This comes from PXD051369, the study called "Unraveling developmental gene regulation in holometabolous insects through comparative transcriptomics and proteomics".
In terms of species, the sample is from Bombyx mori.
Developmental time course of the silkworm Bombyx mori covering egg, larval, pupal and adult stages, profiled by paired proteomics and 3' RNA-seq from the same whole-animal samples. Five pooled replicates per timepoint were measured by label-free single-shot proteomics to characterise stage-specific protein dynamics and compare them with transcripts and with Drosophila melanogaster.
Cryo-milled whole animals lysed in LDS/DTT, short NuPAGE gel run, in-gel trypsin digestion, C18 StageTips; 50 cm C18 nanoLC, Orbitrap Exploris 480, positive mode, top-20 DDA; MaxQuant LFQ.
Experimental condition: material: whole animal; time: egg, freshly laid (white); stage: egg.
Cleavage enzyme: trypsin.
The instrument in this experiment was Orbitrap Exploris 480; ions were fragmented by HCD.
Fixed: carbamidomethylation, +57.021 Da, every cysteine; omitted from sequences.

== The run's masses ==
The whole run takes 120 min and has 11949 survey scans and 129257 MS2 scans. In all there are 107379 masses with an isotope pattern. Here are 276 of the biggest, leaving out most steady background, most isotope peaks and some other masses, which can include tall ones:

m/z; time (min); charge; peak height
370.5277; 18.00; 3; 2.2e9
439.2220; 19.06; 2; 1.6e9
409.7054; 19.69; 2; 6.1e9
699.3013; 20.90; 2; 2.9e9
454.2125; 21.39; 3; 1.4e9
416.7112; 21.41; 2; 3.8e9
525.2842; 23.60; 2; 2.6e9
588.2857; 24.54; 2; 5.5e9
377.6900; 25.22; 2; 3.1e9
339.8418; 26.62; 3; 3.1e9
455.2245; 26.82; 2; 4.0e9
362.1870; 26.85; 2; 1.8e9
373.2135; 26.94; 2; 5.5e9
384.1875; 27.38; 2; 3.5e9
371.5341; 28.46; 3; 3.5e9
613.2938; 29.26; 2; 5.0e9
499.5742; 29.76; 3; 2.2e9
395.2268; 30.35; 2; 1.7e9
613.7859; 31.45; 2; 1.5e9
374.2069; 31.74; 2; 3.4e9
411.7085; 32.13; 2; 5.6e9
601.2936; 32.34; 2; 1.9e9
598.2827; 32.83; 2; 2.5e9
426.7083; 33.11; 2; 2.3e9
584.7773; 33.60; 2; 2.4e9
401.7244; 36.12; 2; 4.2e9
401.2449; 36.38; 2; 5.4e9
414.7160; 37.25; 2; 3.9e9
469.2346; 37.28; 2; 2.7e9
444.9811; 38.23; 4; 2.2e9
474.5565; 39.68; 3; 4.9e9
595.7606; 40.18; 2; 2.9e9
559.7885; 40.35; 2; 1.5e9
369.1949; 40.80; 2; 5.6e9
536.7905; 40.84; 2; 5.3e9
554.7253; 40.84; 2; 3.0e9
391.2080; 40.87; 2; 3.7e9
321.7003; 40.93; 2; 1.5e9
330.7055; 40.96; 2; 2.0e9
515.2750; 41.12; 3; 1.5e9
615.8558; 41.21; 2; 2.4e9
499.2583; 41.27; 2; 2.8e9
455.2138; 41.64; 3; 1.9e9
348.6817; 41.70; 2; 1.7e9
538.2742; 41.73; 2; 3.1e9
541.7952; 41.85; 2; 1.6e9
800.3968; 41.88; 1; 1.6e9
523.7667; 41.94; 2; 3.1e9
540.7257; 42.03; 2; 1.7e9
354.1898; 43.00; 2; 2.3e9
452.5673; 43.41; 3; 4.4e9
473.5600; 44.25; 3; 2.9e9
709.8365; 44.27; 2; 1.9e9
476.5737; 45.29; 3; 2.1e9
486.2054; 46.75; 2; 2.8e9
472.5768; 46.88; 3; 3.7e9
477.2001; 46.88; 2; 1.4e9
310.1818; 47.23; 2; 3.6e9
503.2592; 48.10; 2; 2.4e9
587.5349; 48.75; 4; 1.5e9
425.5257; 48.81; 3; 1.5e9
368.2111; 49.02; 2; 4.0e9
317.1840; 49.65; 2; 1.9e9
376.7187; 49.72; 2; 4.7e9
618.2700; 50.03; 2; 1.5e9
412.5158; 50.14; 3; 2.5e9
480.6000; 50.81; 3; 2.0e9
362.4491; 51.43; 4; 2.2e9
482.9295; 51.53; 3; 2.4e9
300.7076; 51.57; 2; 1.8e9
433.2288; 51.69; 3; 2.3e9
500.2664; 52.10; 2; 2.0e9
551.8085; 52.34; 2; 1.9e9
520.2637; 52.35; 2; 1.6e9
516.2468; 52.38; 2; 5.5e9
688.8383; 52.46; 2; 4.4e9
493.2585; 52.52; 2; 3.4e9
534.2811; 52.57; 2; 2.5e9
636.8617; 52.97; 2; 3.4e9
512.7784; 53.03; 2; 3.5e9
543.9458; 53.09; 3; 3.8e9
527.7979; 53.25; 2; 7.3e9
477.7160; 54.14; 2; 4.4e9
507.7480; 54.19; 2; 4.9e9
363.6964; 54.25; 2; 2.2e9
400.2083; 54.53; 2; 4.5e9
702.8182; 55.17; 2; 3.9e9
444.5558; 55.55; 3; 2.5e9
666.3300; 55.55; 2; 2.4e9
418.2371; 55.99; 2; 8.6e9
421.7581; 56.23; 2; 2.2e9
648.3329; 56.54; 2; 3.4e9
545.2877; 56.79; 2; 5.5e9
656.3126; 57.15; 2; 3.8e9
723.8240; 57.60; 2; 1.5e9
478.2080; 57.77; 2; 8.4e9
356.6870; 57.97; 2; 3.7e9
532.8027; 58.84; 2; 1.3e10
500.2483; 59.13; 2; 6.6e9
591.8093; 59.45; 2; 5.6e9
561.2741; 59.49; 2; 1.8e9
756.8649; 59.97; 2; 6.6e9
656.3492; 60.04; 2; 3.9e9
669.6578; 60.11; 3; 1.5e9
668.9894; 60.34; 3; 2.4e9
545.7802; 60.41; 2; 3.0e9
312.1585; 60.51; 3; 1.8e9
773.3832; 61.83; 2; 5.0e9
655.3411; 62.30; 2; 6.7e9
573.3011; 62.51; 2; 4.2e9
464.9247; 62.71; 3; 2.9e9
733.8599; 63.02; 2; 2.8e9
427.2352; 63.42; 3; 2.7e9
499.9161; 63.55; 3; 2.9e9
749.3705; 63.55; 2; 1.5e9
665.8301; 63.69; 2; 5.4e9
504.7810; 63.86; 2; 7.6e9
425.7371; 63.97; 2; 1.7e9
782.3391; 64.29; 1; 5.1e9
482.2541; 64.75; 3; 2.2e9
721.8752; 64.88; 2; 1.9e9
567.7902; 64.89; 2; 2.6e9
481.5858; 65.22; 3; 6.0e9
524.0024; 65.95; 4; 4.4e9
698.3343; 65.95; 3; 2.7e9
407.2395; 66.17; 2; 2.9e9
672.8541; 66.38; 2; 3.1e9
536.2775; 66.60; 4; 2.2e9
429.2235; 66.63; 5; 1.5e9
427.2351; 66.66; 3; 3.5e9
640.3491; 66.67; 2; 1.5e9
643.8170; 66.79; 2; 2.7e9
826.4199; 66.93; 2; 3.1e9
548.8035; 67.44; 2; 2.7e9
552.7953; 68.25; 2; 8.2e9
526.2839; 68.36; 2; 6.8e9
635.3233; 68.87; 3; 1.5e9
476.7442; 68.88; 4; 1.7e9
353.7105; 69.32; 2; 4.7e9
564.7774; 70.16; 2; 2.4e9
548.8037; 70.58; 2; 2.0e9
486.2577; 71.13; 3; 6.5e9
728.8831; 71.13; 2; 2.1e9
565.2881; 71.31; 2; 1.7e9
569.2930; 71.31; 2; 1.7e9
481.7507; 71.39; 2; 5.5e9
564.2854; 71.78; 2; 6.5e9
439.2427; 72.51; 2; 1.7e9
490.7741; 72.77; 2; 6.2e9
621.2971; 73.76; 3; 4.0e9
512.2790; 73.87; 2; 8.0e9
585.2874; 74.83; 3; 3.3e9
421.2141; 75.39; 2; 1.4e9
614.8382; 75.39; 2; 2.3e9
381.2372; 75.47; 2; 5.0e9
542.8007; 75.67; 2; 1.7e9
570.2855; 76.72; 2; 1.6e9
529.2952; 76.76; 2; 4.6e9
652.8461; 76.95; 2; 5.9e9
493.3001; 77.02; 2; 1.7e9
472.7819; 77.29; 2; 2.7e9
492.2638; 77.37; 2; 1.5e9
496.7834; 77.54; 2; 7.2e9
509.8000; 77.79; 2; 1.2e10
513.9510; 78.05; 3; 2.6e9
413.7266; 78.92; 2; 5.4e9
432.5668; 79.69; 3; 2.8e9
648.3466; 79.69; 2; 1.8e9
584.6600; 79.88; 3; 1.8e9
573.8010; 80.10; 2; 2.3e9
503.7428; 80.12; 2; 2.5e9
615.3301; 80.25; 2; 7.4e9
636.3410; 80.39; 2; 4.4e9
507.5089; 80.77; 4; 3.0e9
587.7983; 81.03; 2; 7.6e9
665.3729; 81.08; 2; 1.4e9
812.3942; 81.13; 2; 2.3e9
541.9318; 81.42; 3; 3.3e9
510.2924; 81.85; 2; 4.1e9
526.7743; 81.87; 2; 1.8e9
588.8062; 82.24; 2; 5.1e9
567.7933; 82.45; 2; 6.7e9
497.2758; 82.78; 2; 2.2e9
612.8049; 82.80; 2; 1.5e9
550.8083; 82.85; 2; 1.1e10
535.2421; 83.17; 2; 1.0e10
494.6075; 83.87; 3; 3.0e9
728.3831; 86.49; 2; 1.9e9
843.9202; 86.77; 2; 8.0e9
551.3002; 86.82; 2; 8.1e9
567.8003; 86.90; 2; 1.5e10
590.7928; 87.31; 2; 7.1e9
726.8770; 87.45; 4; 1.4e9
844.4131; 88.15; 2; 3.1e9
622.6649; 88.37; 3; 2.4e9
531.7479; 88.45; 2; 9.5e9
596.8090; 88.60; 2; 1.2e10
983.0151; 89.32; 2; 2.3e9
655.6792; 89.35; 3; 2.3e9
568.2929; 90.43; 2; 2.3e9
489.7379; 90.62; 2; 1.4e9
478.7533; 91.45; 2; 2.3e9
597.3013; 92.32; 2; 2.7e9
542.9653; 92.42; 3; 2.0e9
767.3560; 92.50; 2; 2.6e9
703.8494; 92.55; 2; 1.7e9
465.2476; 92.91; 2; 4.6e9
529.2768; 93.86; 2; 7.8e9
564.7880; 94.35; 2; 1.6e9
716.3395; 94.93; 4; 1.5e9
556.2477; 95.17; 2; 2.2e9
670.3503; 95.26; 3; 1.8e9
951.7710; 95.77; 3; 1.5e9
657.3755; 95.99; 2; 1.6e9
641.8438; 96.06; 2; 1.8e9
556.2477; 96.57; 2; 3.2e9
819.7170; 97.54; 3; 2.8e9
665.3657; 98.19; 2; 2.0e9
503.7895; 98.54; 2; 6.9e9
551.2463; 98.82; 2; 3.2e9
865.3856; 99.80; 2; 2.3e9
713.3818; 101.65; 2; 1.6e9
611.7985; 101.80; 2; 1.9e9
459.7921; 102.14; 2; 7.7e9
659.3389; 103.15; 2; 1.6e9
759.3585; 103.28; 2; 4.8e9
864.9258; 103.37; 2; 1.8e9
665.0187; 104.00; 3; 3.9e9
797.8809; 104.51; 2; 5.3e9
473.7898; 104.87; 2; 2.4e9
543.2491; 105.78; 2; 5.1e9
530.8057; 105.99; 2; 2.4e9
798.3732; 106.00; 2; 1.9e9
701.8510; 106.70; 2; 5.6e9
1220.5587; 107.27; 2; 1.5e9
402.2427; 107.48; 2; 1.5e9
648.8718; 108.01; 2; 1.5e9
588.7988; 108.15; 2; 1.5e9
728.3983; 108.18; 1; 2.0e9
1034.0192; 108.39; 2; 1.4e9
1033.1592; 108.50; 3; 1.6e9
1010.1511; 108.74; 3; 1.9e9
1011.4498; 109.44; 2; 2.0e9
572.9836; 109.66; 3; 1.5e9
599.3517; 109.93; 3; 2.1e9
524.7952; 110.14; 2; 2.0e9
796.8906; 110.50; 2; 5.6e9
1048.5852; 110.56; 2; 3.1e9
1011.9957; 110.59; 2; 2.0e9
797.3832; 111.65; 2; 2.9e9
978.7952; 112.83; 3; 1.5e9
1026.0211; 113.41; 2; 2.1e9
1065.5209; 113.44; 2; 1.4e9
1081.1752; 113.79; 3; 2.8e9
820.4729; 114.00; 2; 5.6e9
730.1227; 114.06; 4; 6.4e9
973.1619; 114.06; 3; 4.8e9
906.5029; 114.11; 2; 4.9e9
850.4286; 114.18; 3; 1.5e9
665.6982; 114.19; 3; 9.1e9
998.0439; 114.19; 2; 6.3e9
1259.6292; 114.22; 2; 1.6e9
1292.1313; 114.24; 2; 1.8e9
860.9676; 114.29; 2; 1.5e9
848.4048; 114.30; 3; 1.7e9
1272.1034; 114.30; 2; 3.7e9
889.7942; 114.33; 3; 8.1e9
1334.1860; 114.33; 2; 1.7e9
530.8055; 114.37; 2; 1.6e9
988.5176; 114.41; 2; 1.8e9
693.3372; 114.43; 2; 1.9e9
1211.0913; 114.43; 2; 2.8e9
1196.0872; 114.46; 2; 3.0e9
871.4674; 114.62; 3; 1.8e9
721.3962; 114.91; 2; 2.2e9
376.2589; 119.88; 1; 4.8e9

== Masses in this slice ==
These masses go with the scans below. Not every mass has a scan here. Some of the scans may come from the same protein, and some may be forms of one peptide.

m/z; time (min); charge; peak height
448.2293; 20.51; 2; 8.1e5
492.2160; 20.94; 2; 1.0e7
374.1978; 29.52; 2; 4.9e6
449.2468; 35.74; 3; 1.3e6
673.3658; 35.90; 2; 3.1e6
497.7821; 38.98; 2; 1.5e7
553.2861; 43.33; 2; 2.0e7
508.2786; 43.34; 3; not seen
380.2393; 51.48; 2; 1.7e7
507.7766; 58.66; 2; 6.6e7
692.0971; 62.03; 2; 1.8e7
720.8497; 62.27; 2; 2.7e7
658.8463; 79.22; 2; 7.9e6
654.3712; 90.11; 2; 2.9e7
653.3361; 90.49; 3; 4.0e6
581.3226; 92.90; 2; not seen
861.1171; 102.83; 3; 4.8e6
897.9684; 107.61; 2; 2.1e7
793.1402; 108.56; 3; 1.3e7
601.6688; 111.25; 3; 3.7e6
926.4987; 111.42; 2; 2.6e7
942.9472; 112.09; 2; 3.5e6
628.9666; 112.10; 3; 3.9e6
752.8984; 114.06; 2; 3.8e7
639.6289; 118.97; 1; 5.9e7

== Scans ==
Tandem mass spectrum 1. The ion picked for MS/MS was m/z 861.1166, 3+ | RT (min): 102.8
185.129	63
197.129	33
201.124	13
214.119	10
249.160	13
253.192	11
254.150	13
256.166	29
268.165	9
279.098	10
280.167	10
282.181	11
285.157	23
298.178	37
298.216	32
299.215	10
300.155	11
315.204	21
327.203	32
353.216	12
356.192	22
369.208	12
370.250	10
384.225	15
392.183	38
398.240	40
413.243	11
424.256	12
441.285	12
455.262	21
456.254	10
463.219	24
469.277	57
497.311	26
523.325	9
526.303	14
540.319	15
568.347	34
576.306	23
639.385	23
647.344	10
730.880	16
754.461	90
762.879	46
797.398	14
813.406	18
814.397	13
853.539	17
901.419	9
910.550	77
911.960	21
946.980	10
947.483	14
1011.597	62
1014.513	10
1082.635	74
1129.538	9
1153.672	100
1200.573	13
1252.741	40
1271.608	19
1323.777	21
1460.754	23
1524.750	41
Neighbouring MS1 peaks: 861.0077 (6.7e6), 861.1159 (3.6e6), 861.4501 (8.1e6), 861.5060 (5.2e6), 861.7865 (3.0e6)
Best match: LALYDIAPVTPGVAADLSHM[Oxidation]NTPAK
Conf.: very high
Other possibilities: none
Labelled peaks: b2 (185.129), y15²⁺ (762.879), y15 (1524.750), y4-H2O (398.240), int(LYD) (392.183), y3-NH3 (298.178), b3 (298.216), int(ALYD) (463.219), y15-CH4SO (1460.754), b5 (576.306), y3 (315.204), y12 (1271.608), y16²⁺ (813.406), y15-CH4SO²⁺ (730.880), y19²⁺ isotope (947.483), int(PGV) (254.150), y11 (1200.573), y7 (814.397), y2-NH3 (201.124), int(DIA) (300.155), int(IAP) (282.181), y19²⁺ (946.980), y9 (1014.513), int(APV) (268.165), y8 (901.419), y10 (1129.538)
Another precursor seems to contribute: AALAAAVAATGVPALVQAR [z=2] - b3 (256.166), b4 (327.203), b6 (469.277), b7 (568.347), b8 (639.385), y7 (754.461), y9 (910.550), y10 (1011.597), y11 (1082.635), y12 (1153.672), y13 (1252.741), y14 (1323.777)

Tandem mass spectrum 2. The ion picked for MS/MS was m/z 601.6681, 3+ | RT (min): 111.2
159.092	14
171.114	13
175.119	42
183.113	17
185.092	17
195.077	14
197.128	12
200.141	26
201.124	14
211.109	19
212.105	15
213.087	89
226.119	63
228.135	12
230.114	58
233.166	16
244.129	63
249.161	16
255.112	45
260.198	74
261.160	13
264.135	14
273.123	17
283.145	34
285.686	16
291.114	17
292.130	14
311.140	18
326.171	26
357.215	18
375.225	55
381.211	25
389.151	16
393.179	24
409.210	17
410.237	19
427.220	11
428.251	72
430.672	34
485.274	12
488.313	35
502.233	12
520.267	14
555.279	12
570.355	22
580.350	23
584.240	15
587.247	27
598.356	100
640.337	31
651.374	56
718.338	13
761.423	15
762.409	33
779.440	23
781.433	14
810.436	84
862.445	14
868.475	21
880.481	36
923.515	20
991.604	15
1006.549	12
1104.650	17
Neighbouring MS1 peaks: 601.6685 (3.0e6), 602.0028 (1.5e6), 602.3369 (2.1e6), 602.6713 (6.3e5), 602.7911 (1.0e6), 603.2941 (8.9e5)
Best match: GLKEGLPDLTQYLDKL
Conf.: very high
Other possibilities: none
Labelled peaks: b6 (598.356), int(PD) (213.087), b8 (810.436), y2 (260.198), b4 (428.251), int(DK) (244.129), int(TQ) (230.114), y5 (651.374), y3 (375.225), y7 (880.481), y4 (488.313), y6-NH3 (762.409), int(LPD) (326.171), y6-H2O²⁺ (381.211), int(TQY) (393.179), y6 (779.440), b6-H2O (580.350), b9 (923.515), b4-H2O (410.237), y3-H2O (357.215), int(PD-CO) (185.092), y6-H2O (761.423), int(TQ-H2O) (212.105), int(QY) (292.130), int(QY-CO) (264.135), b2 (171.114), b5 (485.274), int(PDLTQ) (555.279), int(PDLT) (427.220)

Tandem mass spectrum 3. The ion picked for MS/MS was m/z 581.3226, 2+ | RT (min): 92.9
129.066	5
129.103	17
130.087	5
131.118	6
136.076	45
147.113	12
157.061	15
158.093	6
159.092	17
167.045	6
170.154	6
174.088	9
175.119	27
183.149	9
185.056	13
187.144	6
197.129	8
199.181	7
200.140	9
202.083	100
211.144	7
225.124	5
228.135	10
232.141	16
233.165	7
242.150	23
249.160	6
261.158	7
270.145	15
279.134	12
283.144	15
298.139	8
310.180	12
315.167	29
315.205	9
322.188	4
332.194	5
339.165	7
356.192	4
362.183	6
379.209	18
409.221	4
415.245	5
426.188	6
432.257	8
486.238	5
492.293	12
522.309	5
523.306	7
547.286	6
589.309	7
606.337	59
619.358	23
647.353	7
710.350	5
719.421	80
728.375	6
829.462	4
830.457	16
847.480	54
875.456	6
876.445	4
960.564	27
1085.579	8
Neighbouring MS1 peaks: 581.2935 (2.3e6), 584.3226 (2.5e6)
Best match: SNLQINLFGR
Conf.: very high
Other possibilities: none
Labelled peaks: b2 (202.083), y6 (719.421), y5 (606.337), y7 (847.480), b3 (315.167), y1 (175.119), y8 (960.564), int(LQ) (242.150), y3 (379.209), y7-NH3 (830.457), y2 (232.141), b2-NH3 (185.056), y4 (492.293), int(NL) (228.135), int(NL-CO) (200.140), a2 (174.088), b3-NH3 (298.139), y5-NH3 (589.309), int(LF) (261.158), int(LF-CO) (233.165), y1-NH3 (158.093), y3-NH3 (362.183), int(NLQ) (356.192)

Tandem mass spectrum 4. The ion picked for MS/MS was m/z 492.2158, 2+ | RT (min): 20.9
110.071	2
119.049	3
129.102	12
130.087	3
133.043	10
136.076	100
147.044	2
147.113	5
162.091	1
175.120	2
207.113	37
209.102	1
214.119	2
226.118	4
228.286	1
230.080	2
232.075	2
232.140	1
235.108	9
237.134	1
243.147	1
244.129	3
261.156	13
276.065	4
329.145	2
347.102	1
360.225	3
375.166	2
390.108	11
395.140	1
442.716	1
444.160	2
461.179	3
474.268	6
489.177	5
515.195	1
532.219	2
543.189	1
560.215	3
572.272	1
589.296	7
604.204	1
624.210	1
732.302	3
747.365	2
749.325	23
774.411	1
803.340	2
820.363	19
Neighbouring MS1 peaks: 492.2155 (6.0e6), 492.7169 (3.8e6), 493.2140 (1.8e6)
Best match: YACDNVNK
Conf.: very high
Other possibilities: none
Labelled peaks: Y immonium (136.076), a2 (207.113), y6 (749.325), y7 (820.363), y2 (261.156), y1-H2O (129.102), int(CDN) (390.108), C(cam) immonium (133.043), b2 (235.108), y5 (589.296), y4 (474.268), int(CDNV) (489.177), y1 (147.113), int(CD) (276.065), y2-NH3 (244.129), y3 (360.225), y6-NH3 (732.302), y1-NH3 (130.087), int(AC) (232.075), y6²⁺ (375.166), int(DNV) (329.145), y7-NH3 (803.340), int(NV) (214.119), y2-H2O (243.147), b3 (395.140), y5-NH3 (572.272), int(ACD) (347.102), b5 (624.210)

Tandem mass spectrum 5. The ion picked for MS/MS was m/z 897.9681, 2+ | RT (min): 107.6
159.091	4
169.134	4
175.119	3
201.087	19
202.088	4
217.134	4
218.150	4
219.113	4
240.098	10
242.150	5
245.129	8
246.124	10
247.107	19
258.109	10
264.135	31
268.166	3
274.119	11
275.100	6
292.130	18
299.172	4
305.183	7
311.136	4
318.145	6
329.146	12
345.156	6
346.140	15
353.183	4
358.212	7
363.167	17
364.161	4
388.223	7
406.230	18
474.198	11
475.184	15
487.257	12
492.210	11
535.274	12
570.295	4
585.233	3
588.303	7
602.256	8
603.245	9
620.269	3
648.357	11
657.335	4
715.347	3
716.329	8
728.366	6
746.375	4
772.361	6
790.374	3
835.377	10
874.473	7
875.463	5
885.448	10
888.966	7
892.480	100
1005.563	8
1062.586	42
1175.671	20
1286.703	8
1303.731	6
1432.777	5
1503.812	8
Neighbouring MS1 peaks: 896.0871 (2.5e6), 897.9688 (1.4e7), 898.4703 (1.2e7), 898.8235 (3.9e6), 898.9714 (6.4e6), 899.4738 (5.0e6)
Best match: QYAEQLGIPFLETSAK
Conf.: very high
Other possibilities: none
Labelled peaks: y8 (892.480), y10 (1062.586), a2 (264.135), y11 (1175.671), int(AE) (201.087), b2 (292.130), y4 (406.230), b3 (363.167), b3-NH3 (346.140), b4-NH3 (475.184), y5 (535.274), int(PFLE) (487.257), int(AEQ) (329.146), b4 (492.210), b4-H2O (474.198), y6 (648.357), b2-H2O (274.119), int(EQ-H2O) (240.098), int(EQ) (258.109), b8-H2O (885.448), b5-NH3 (603.245), y9 (1005.563), b6-NH3 (716.329), y14 (1503.812), int(PF) (245.129), b5-H2O (602.256), y12-NH3 (1286.703), y3 (305.183), parent-H2O²⁺ (888.966), int(IPF) (358.212), y8-H2O (874.473), int(PFLET) (588.303), y4-H2O (388.223), b2-NH3 (275.100), b3-H2O (345.156), b7-H2O (772.361), y12 (1303.731), y13 (1432.777), int(QL) (242.150), int(PF-CO) (217.134), int(AEQ-H2O) (311.136), y2 (218.150), int(QLG) (299.172), b5 (620.269), b7 (790.374), b6-H2O (715.347), int(GIP) (268.166)

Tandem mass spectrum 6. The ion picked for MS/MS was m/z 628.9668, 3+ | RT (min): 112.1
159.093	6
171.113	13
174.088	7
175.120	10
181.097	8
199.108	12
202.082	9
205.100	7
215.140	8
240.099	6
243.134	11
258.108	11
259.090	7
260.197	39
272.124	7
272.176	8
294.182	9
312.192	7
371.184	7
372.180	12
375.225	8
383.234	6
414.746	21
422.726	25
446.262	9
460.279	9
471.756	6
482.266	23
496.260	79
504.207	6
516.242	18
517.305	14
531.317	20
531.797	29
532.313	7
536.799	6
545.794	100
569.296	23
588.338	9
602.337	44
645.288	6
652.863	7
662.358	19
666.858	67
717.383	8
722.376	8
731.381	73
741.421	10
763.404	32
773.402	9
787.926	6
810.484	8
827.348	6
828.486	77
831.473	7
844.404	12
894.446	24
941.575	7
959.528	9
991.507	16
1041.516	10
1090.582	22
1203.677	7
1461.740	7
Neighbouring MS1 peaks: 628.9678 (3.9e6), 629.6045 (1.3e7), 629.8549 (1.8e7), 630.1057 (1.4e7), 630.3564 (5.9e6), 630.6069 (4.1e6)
Best match: NSTNVEQAFMTMAAEIK
Conf.: very high
Other possibilities: none
Labelled peaks: y2 (260.197), y7 (763.404), y8 (894.446), y5 (531.317), y6 (662.358), b5 (516.242), y9 (1041.516), y4 (460.279), b2 (202.082), a2 (174.088), b8-NH3 (827.348), b6 (645.288)

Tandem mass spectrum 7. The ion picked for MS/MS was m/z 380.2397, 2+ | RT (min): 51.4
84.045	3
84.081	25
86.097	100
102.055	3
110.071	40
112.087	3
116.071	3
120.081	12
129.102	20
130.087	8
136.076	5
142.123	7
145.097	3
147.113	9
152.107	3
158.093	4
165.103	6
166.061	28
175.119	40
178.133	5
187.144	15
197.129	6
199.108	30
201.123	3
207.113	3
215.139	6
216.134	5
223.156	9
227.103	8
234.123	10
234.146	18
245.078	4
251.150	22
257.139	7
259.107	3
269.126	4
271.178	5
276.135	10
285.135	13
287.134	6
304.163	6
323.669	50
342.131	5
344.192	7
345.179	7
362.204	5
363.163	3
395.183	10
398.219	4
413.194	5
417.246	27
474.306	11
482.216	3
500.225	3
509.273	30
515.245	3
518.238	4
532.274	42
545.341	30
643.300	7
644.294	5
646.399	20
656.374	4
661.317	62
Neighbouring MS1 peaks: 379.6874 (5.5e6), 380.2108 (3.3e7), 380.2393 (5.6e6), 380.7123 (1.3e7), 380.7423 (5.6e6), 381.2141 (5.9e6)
Best match: LTASVLR
Conf.: low
Other possibilities: LTASVIR (low)
These differ only by I and L, which have the same mass.
Labelled peaks (top candidate): L/I immonium (86.097), y1 (175.119), y5 (545.341), a2 (187.144), y4 (474.306), b2 (215.139), b2-H2O (197.129), y2-NH3 (271.178), y1-NH3 (158.093), R-NH3 immonium (112.087)

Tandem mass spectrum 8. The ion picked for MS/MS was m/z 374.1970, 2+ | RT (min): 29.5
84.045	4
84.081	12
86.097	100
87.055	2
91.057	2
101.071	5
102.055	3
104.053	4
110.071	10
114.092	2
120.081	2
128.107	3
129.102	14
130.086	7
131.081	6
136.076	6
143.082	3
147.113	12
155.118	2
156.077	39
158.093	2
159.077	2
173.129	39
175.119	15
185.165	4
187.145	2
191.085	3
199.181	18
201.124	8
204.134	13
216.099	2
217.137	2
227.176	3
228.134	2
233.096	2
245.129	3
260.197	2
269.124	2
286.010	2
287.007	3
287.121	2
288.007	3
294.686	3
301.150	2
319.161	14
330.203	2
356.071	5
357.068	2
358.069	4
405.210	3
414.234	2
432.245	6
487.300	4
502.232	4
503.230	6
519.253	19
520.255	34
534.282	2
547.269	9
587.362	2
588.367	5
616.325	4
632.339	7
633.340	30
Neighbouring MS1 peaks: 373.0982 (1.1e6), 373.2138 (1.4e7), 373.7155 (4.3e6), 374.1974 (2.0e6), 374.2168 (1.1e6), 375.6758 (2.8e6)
Best match: TVDLN[Deamidated]GK
Conf.: high
Other possibilities: none
Labelled peaks: L/I immonium (86.097), a2 (173.129), y1-H2O (129.102), y3 (319.161), y2 (204.134), K-NH3 immonium (84.081), y1 (147.113), y5 (547.269), b2 (201.124), y1-NH3 (130.086), y4 (432.245), y3-H2O (301.150), y4-H2O (414.234)

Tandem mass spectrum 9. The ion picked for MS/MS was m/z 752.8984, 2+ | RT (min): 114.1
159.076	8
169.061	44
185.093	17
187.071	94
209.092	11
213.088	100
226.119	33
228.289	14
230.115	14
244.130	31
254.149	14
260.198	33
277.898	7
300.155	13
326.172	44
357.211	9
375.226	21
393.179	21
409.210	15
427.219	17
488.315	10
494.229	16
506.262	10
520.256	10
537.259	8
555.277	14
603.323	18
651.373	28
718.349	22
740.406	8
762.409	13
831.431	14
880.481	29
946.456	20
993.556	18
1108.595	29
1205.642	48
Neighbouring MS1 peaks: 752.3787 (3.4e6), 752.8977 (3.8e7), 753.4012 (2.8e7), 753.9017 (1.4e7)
Relative to scan 2, the neutral mass is about 298.20 Da lighter. Recurring here: that scan's y2, y3, y4, y5 and y7. Moved by the same mass: scan 2's b5 to 187.071 (b2 here), b6 to 300.155 (b3 here).
Best match: EGLPDLTQYLDKL
Conf.: very high
Other possibilities: none
Labelled peaks: int(PD) (213.088), b2 (187.071), y10 (1205.642), int(LPD) (326.172), b2-H2O (169.061), y2 (260.198), int(DK) (244.130), y9 (1108.595), y7 (880.481), y5 (651.373), int(TQY) (393.179), y3 (375.226), y8 (993.556), y10²⁺ (603.323), int(PD-CO) (185.093), int(PDLT) (427.219), b5-H2O (494.229), int(PDLTQ) (555.277), int(TQ) (230.115), b3 (300.155), y6-NH3 (762.409), int(LTQY) (506.262), y4 (488.315), y3-H2O (357.211), a2 (159.076)

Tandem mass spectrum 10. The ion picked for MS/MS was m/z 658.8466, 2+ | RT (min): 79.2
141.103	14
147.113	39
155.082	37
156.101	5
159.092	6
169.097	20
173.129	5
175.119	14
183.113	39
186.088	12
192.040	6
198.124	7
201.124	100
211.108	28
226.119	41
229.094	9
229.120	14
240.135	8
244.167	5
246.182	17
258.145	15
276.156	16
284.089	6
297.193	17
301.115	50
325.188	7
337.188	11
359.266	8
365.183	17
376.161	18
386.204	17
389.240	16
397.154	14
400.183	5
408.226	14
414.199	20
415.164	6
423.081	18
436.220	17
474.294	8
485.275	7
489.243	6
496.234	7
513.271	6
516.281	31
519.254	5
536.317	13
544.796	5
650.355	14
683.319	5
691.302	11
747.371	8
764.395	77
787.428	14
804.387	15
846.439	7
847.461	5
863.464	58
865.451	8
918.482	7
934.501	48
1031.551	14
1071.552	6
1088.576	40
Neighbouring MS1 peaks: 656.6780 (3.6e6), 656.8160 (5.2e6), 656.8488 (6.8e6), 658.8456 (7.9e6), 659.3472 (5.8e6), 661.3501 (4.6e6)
Best match: EVGPAVNNFLEK
Conf.: very high
Other possibilities: none
Labelled peaks: a2 (201.124), y6 (764.395), y7 (863.464), y8 (934.501), int(GPA) (226.119), y10 (1088.576), y1 (147.113), int(GP) (155.082), y9²⁺ (516.281), b2-H2O (211.108), int(PA) (169.097), int(NNF) (376.161), b4-H2O (365.183), b5-H2O (436.220), y2 (276.156), y3 (389.240), a3 (258.145), y9 (1031.551), b2 (229.120), y5 (650.355), int(PA-CO) (141.103), int(NN) (229.094), y6-NH3 (747.371), y7-NH3 (846.439), int(VGPA) (325.188), y10-NH3 (1071.552), int(NNFL) (489.243), y10²⁺ (544.796)

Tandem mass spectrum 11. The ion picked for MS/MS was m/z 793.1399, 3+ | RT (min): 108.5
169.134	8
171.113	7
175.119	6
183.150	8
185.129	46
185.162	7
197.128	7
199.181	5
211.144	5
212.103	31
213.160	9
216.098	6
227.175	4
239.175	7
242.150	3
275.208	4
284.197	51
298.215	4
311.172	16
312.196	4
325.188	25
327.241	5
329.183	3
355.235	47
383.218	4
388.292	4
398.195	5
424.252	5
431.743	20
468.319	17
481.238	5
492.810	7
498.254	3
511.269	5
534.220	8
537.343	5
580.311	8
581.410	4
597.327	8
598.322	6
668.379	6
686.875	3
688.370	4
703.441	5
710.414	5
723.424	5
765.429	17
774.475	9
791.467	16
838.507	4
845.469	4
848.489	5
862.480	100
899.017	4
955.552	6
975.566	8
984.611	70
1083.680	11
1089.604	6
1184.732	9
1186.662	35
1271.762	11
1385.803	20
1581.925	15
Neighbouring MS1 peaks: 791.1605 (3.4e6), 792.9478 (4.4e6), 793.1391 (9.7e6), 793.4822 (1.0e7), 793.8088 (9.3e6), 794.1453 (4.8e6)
Best match: AIVAIITNPVNSTVPIASEVLKK
Conf.: very high
Other possibilities: none
Labelled peaks: y9 (984.611), b3 (284.197), b4 (355.235), b2 (185.129), int(NP) (212.103), y13 (1385.803), b5 (468.319), y15²⁺ (791.467), int(NPV) (311.172), y15 (1581.925), y12 (1271.762), y10 (1083.680), y7 (774.475), y11 (1184.732), int(PV-CO) (169.134), int(PI-CO) (183.150), int(PIASEV) (597.327), int(PV) (197.128), y9²⁺ (492.810), int(VA) (171.113), int(TN) (216.098), int(PVNSTV) (598.322), y18²⁺ (955.552), y6 (703.441), a4 (327.241), int(PI) (211.144), y16²⁺ (848.489), int(II-CO) (199.181), y2 (275.208), y17²⁺ (899.017), int(AII) (298.215), b6 (581.410), int(II) (227.175), y3 (388.292), int(PIASE) (498.254), int(ITN) (329.183)
Another precursor seems to contribute: VLWPNLPPPPALDR [z=2] - y1 (175.119), b2 (213.160), y6 (668.379), b6 (723.424), y7 (765.429), y8 (862.480), y9 (975.566), y10 (1089.604), y11 (1186.662)

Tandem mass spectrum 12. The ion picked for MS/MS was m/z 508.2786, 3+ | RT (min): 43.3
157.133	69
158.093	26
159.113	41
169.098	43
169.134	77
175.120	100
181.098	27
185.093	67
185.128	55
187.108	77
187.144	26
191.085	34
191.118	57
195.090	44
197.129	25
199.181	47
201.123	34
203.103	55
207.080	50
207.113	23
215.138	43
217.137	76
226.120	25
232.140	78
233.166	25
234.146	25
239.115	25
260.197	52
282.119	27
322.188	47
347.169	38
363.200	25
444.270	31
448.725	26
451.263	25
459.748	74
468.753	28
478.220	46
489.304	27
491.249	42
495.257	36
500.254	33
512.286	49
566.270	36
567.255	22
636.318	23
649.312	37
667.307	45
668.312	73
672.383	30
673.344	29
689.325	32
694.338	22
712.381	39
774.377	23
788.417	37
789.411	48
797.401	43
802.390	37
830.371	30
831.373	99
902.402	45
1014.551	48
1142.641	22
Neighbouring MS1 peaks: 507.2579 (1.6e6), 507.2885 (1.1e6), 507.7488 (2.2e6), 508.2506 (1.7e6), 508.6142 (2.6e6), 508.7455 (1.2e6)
Best match: VSGHKGPEELSAAIK
Conf.: high
Other possibilities: none
Labelled peaks: b2 (187.108), y2 (260.197), y10 (1014.551), b2-H2O (169.098), a2 (159.113), y14²⁺ (712.381), y5 (489.304), b3-H2O (226.120), y11 (1142.641)

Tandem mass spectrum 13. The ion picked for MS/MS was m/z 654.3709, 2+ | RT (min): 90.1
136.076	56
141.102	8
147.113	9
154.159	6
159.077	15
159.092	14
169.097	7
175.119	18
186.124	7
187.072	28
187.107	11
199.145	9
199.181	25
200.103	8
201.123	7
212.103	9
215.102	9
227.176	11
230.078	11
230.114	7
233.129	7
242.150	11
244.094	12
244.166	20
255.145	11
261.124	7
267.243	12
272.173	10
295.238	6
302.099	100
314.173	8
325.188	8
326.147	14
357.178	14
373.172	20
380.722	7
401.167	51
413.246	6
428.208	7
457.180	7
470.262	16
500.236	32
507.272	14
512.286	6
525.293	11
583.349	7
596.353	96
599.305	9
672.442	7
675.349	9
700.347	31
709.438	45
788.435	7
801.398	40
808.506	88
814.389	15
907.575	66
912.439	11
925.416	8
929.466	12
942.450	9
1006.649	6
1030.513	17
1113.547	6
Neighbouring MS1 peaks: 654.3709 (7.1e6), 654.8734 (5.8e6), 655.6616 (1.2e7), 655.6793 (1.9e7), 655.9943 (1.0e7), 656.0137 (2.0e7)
Best match: DADVVVIPAGVPR
Conf.: very high
Other possibilities: none
Labelled peaks: b3 (302.099), y6 (596.353), y8 (808.506), y9 (907.575), b4 (401.167), y7 (709.438), b5 (500.236), b2 (187.072), a4 (373.172), y1 (175.119), a2 (159.077), int(DV-CO) (187.107), y2-NH3 (255.145), y2 (272.173), b6 (599.305), int(VV) (199.145), int(DV) (215.102), int(DVV) (314.173), int(PAGV) (325.188), int(PA-CO) (141.102), int(PA) (169.097), y10 (1006.649)

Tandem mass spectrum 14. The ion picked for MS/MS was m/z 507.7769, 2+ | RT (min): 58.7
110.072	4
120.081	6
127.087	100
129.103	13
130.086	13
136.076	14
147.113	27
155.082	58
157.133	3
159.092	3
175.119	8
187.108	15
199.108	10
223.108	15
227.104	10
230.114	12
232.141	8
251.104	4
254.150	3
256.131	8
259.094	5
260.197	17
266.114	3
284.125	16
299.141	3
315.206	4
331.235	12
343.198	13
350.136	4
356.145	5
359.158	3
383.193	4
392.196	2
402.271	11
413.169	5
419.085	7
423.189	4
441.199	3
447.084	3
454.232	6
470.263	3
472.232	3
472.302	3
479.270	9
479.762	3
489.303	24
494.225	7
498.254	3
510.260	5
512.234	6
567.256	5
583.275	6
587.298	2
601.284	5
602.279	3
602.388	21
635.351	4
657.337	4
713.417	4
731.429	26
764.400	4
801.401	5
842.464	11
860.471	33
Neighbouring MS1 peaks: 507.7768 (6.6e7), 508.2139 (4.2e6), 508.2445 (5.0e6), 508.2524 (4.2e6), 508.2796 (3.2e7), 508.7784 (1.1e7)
Best match: GPEELSAAIK
Conf.: very high
Other possibilities: none
Labelled peaks: a2 (127.087), b2 (155.082), y8 (860.471), y1 (147.113), y7 (731.429), y5 (489.303), y6 (602.388), y2 (260.197), b3 (284.125), y1-NH3 (130.086), int(LSAA) (343.198), y1-H2O (129.103), y3 (331.235), int(SAA) (230.114), y4 (402.271), y8-H2O (842.464), int(PE) (227.104), int(PE-CO) (199.108), y9²⁺ (479.270), a3 (256.131), int(PEE) (356.145), b4 (413.169), int(EE) (259.094), y7-H2O (713.417), b3-H2O (266.114), y9-H2O²⁺ (470.263)

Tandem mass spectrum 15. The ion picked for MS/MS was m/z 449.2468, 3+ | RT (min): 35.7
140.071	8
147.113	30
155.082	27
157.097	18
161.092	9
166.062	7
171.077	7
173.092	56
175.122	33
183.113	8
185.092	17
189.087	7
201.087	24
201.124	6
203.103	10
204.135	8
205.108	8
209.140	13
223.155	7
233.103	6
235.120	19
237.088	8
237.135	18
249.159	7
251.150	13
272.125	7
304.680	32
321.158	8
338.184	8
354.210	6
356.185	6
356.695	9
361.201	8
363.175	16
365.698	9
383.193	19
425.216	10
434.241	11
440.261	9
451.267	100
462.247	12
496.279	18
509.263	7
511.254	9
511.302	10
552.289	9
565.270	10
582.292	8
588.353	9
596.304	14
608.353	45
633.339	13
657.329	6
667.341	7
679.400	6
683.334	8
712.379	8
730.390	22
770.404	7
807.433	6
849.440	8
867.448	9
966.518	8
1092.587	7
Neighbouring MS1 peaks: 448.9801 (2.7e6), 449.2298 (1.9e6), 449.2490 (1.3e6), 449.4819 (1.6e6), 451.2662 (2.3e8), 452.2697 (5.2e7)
Best match: VGPPSTGAAPAGHVK
Conf.: very high
Other possibilities: none
Labelled peaks: y6 (608.353), y6²⁺ (304.680), y1 (147.113), int(PPST) (383.193), b2 (157.097), int(PAGH) (363.175), b7 (596.304), int(PAGHV) (462.247), y5 (511.302), y4 (440.261), int(PPSTGA) (511.254), b8 (667.341), y12 (1092.587)

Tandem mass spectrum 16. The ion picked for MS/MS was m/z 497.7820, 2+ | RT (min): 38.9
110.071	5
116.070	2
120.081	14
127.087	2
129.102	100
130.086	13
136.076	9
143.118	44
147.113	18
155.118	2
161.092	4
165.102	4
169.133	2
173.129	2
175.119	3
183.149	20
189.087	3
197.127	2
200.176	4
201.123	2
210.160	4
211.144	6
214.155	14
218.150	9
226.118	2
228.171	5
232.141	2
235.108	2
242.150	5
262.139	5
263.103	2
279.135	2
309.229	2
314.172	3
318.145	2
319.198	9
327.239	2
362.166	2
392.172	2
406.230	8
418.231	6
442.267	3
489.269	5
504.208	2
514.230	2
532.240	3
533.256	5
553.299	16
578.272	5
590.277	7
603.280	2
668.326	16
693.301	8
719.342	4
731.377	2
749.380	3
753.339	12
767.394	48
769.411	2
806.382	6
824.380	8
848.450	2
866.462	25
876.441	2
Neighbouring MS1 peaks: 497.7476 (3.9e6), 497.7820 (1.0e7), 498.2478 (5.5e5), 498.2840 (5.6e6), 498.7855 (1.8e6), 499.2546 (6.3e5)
Best match: KVVDFSTAK
Conf.: very high
Other possibilities: none
Labelled peaks: y1-H2O (129.102), y7 (767.394), y8 (866.462), y1 (147.113), y5 (553.299), y6 (668.326), F immonium (120.081), y1-NH3 (130.086), y2 (218.150), y3 (319.198), y4 (406.230), b2-NH3 (211.144), parent-NH3²⁺ (489.269), b2 (228.171), int(ST-CO) (161.092), b2-H2O (210.160), a2 (200.176), int(VVD) (314.172), b4 (442.267), int(ST) (189.087), y7-H2O (749.380), b3 (327.239), int(FS) (235.108), b3-H2O (309.229), y2-NH3 (201.123), b8 (848.450), int(DF) (263.103)

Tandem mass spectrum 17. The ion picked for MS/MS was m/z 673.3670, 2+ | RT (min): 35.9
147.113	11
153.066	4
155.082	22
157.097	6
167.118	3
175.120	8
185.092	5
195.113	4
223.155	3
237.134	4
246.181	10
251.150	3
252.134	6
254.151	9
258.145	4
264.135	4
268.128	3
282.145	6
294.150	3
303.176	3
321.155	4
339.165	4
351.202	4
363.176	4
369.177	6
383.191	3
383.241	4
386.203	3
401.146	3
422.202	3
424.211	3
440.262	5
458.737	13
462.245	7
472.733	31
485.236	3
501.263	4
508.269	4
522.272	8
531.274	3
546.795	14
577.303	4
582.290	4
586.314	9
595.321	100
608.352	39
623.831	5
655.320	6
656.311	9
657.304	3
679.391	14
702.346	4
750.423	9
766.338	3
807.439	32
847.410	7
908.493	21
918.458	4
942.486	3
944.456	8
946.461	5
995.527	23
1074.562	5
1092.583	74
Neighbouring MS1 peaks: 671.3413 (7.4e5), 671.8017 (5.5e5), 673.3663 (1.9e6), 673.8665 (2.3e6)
Same neutral mass as scan 15, in a different charge state and at about the same time. Recurring here: that scan's b2, y1, y4, y6 and y12.
Best match: VGPPSTGAAPAGHVK
Conf.: very high
Other possibilities: none
Labelled peaks: y13²⁺ (595.321), y12 (1092.583), y6 (608.352), y9 (807.439), y11 (995.527), int(GP) (155.082), y10 (908.493), y7 (679.391), y12²⁺ (546.795), y1 (147.113), y2 (246.181), y8 (750.423), b3 (254.151), y13-H2O²⁺ (586.314), int(PAGHV) (462.245), int(PPS) (282.145), int(GPP) (252.134), b2 (157.097), int(PS) (185.092), y4 (440.262), y12-H2O (1074.562), y14²⁺ (623.831), int(PAGH) (363.176), y3 (383.241), int(GPPS) (339.165), b4 (351.202), int(PPS-H2O) (264.135), int(HV) (237.134), int(PP) (195.113), int(PP-CO) (167.118), int(PPST) (383.191), int(PSTGAA) (485.236)

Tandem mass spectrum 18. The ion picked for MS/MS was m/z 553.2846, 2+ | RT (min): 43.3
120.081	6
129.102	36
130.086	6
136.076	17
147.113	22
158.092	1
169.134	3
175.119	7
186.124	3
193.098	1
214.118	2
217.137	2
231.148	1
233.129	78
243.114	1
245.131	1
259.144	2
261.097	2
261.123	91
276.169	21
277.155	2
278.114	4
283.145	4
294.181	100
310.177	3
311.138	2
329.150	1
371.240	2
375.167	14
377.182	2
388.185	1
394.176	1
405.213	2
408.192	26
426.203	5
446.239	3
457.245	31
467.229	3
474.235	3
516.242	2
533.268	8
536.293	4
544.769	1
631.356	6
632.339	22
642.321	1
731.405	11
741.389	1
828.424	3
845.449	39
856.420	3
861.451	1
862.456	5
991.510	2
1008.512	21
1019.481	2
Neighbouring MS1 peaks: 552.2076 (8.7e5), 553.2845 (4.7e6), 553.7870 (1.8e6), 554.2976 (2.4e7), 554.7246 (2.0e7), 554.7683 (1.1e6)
Best match: PYNVVQETR
Conf.: very high
Other possibilities: none
Labelled peaks: b2 (261.123), a2 (233.129), y7 (845.449), y5 (632.339), y2 (276.169), y8 (1008.512), Y immonium (136.076), b3 (375.167), y6 (731.405), y4 (533.268), y1 (175.119), int(YN) (278.114), y7-NH3 (828.424), b4 (474.235), int(NV-CO) (186.124), a4 (446.239), y4-NH3 (516.242), y2-NH3 (259.144), y3 (405.213), int(NV) (214.118), int(YNV) (377.182), y1-NH3 (158.092), parent-NH3²⁺ (544.769), y3-NH3 (388.185), b2-H2O (243.114)

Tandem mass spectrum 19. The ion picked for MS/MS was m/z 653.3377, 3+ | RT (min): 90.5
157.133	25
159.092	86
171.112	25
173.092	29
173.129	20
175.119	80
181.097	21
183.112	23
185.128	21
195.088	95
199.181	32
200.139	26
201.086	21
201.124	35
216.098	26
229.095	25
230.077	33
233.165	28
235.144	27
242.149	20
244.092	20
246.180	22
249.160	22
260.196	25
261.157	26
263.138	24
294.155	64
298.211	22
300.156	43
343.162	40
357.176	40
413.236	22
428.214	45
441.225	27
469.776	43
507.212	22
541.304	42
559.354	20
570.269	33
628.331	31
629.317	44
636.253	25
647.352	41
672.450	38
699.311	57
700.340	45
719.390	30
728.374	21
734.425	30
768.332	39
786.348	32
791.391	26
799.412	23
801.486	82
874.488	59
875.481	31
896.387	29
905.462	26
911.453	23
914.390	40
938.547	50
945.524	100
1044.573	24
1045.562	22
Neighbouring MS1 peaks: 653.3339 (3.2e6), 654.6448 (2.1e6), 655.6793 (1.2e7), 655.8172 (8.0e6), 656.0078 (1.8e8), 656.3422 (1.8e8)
Best match: GHVFEESQVAGT[Dehydrated]PMFIVK
Conf.: high
Other possibilities: none
Labelled peaks: y9 (945.524), b2 (195.088), b3 (294.155), y8 (874.488), b6 (699.311), b8 (914.390), b7-H2O (768.332), b5 (570.269), b7 (786.348), y6 (734.425), b8-H2O (896.387), b4 (441.225), y10 (1044.573), y2 (246.180)

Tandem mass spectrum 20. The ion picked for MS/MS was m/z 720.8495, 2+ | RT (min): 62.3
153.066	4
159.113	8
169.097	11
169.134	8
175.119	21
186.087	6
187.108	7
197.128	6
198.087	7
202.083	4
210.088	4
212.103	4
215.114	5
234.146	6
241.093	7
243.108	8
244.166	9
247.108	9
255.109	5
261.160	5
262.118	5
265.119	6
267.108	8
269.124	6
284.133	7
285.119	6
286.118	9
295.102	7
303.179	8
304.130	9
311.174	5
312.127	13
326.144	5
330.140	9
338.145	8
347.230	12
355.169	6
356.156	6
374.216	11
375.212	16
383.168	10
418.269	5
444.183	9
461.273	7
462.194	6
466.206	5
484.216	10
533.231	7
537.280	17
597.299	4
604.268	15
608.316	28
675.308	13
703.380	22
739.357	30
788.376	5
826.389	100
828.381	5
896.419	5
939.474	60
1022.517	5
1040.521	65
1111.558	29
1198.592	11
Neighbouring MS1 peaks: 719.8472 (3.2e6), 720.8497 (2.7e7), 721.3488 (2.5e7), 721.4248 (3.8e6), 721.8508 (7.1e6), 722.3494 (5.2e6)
Best match: AGGGSATLSMAYAGAR
Conf.: very high
Other possibilities: none
Labelled peaks: y8 (826.389), y10 (1040.521), y9 (939.474), y7 (739.357), y11 (1111.558), y6 (608.316), y1 (175.119), y5 (537.280), b5-H2O (312.127), y4 (374.216), y12 (1198.592), b6-H2O (383.168), b7-H2O (484.216), b5 (330.140), b4 (243.108), y3 (303.179), b3 (186.087), a4 (215.114), y10-H2O (1022.517), b8-H2O (597.299), int(GGS) (202.083)

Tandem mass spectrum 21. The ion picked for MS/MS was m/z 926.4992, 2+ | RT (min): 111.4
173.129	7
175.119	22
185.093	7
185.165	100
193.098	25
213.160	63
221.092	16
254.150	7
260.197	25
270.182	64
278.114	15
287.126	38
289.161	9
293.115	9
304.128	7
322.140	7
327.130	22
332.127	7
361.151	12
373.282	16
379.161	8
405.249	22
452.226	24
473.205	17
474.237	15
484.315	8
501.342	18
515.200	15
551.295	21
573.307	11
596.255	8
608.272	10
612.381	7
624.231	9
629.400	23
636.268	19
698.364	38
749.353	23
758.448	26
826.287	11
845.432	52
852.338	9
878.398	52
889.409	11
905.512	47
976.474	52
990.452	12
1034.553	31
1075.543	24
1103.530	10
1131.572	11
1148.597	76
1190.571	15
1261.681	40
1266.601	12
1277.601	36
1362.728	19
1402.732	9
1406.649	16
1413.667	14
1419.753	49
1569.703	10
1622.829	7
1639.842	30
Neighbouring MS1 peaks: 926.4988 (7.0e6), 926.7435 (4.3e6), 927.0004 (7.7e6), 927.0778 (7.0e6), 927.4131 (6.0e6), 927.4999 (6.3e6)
Best match: VLGYGTLNEFEQQLLK
Conf.: very high
Other possibilities: none
Labelled peaks: a2 (185.165), y9 (1148.597), b3 (270.182), b2 (213.160), y12 (1419.753), y7 (905.512), y10 (1261.681), y8 (1034.553), y14 (1639.842), y6 (758.448), y2 (260.197), int(GY-CO) (193.098), y5 (629.400), y11 (1362.728), y4 (501.342), int(GY) (221.092), y3 (373.282), int(GYG) (278.114), y9-NH3 (1131.572), b6-H2O (573.307), y12-NH3 (1402.732), int(GYGT) (379.161), y4-NH3 (484.315), int(YGT) (322.140), int(YGT-H2O) (304.128)

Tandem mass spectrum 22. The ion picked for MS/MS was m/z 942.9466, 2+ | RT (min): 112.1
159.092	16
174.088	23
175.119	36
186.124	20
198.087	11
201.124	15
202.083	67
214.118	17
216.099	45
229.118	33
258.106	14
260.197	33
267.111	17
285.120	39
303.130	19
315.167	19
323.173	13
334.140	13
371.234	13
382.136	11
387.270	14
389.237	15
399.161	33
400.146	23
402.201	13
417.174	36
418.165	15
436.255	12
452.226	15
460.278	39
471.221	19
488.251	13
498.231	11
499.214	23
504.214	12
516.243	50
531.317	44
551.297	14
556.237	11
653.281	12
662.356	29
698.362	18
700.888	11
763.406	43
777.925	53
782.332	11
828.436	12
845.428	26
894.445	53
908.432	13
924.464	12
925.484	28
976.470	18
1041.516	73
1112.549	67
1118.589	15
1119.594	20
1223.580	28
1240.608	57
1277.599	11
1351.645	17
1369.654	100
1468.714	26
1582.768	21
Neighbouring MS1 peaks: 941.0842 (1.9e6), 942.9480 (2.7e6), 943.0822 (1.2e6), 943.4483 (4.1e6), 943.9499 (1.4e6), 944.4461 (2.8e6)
The same neutral mass as scan 6, in a different charge state and at about the same time. Recurring here: that scan's b5, y2, y4, y5, y6, y7, y8 and y9.
Best match: NSTNVEQAFMTMAAEIK
Conf.: very high
Other possibilities: none
Labelled peaks: y12 (1369.654), y9 (1041.516), y10 (1112.549), b2 (202.083), y11 (1240.608), y8 (894.445), b5 (516.243), int(TN) (216.099), y5 (531.317), y7 (763.406), y4 (460.278), b3-H2O (285.120), b4 (417.174), b4-H2O (399.161), int(VE) (229.118), y2 (260.197), y6 (662.356), y11-NH3 (1223.580), y13 (1468.714), b5-NH3 (499.214), b4-NH3 (400.146), a2 (174.088), y14 (1582.768), int(NV-CO) (186.124), int(NVEQ) (471.221), int(TNV) (315.167), b3 (303.130), int(NV) (214.118), y12-H2O (1351.645), y3 (389.237), int(VE-CO) (201.124), int(STNV) (402.201), y3-H2O (371.234), a5 (488.251), b5-H2O (498.231), int(TN-H2O) (198.087)

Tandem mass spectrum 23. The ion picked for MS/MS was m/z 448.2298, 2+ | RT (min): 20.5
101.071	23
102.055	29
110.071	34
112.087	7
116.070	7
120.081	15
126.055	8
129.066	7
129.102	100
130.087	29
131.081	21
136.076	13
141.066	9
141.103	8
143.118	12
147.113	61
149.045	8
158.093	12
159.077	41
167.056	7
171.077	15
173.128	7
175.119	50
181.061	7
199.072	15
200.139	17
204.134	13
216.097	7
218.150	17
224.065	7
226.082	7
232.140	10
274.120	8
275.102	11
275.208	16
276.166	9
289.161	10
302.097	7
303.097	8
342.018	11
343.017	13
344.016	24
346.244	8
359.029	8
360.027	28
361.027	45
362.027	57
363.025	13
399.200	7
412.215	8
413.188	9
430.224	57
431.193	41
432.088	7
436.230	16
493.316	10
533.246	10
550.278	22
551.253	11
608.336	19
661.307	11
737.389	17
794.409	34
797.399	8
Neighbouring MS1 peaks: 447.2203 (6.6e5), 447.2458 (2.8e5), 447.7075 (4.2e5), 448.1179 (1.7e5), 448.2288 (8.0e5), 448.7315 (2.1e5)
Best match: TGEDFAKK
Conf.: very high
Other possibilities: none
Labelled peaks: y1-H2O (129.102), y1 (147.113), b2 (159.077), y7 (794.409), y1-NH3 (130.087), E immonium (102.055), a2 (131.081), y5 (608.336), y6 (737.389), y2 (275.208), F immonium (120.081), y4 (493.316), b2-H2O (141.066), y3 (346.244), int(GED) (302.097)

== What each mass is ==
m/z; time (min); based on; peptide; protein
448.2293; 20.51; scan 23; TGEDFAKK; Malate dehydrogenase (A0A8R2AS55)
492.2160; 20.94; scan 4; YACDNVNK; rabB
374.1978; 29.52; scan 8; TVDLN[Deamidated]GK; rabB
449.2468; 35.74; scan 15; VGPPSTGAAPAGHVK; rabB
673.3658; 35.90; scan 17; VGPPSTGAAPAGHVK; rabB
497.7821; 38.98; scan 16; KVVDFSTAK; rabB
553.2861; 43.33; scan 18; PYNVVQETR; tef2
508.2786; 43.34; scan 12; VSGHKGPEELSAAIK; Malate dehydrogenase (A0A8R2AS55)
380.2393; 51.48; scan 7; LTASVLR (I or L uncertain); Malate dehydrogenase (A0A8R2AS55)
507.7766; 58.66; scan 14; GPEELSAAIK; Malate dehydrogenase (A0A8R2AS55)
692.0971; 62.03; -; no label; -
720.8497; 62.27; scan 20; AGGGSATLSMAYAGAR; Malate dehydrogenase (A0A8R2AS55)
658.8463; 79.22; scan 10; EVGPAVNNFLEK; Uncharacterized protein (A0A8R2R959)
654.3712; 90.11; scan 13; DADVVVIPAGVPR; Malate dehydrogenase (A0A8R2AS55)
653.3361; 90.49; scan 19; GHVFEESQVAGT[Dehydrated]PMFIVK; tef2
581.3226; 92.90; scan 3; SNLQINLFGR; Uncharacterized protein (A0A8R2R959)
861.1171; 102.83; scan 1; LALYDIAPVTPGVAADLSHM[Oxidation]NTPAK; Malate dehydrogenase (A0A8R2AS55)
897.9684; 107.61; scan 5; QYAEQLGIPFLETSAK; rabB
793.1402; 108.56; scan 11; AIVAIITNPVNSTVPIASEVLKK; Malate dehydrogenase (A0A8R2AS55)
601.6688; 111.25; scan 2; GLKEGLPDLTQYLDKL; tef2
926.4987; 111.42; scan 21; VLGYGTLNEFEQQLLK; Malate dehydrogenase (A0A8R2AS55)
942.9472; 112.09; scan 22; NSTNVEQAFMTMAAEIK; rabB
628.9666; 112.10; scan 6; NSTNVEQAFMTMAAEIK; rabB
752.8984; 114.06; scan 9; EGLPDLTQYLDKL; tef2
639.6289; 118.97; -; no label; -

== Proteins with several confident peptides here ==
- Scans 1, 7, 11, 12, 13, 14, 20, 21 and 23: 9 peptides of Malate dehydrogenase (A0A8R2AS55). These scans cover residues 56-108, 139-161, 247-269, 307-322 and 334-341 of its 341 residues.
- Scans 2, 9, 18 and 19: 4 peptides of Translation elongation factor 2 (tef2, Q1HPK6). These scans cover residues 754-771, 817-825 and 829-844 of its 844 residues.
- Scans 3 and 10: 2 peptides of Uncharacterized protein (101738880, A0A8R2R959). These scans cover residues 169-190 of its 218 residues.
- Scans 4, 5, 6, 8, 15, 16, 17 and 22: 6 peptides of Rab1 protein (rabB, O16143). These scans cover residues 49-55, 109-116, 129-170 and 173-187 of its 202 residues.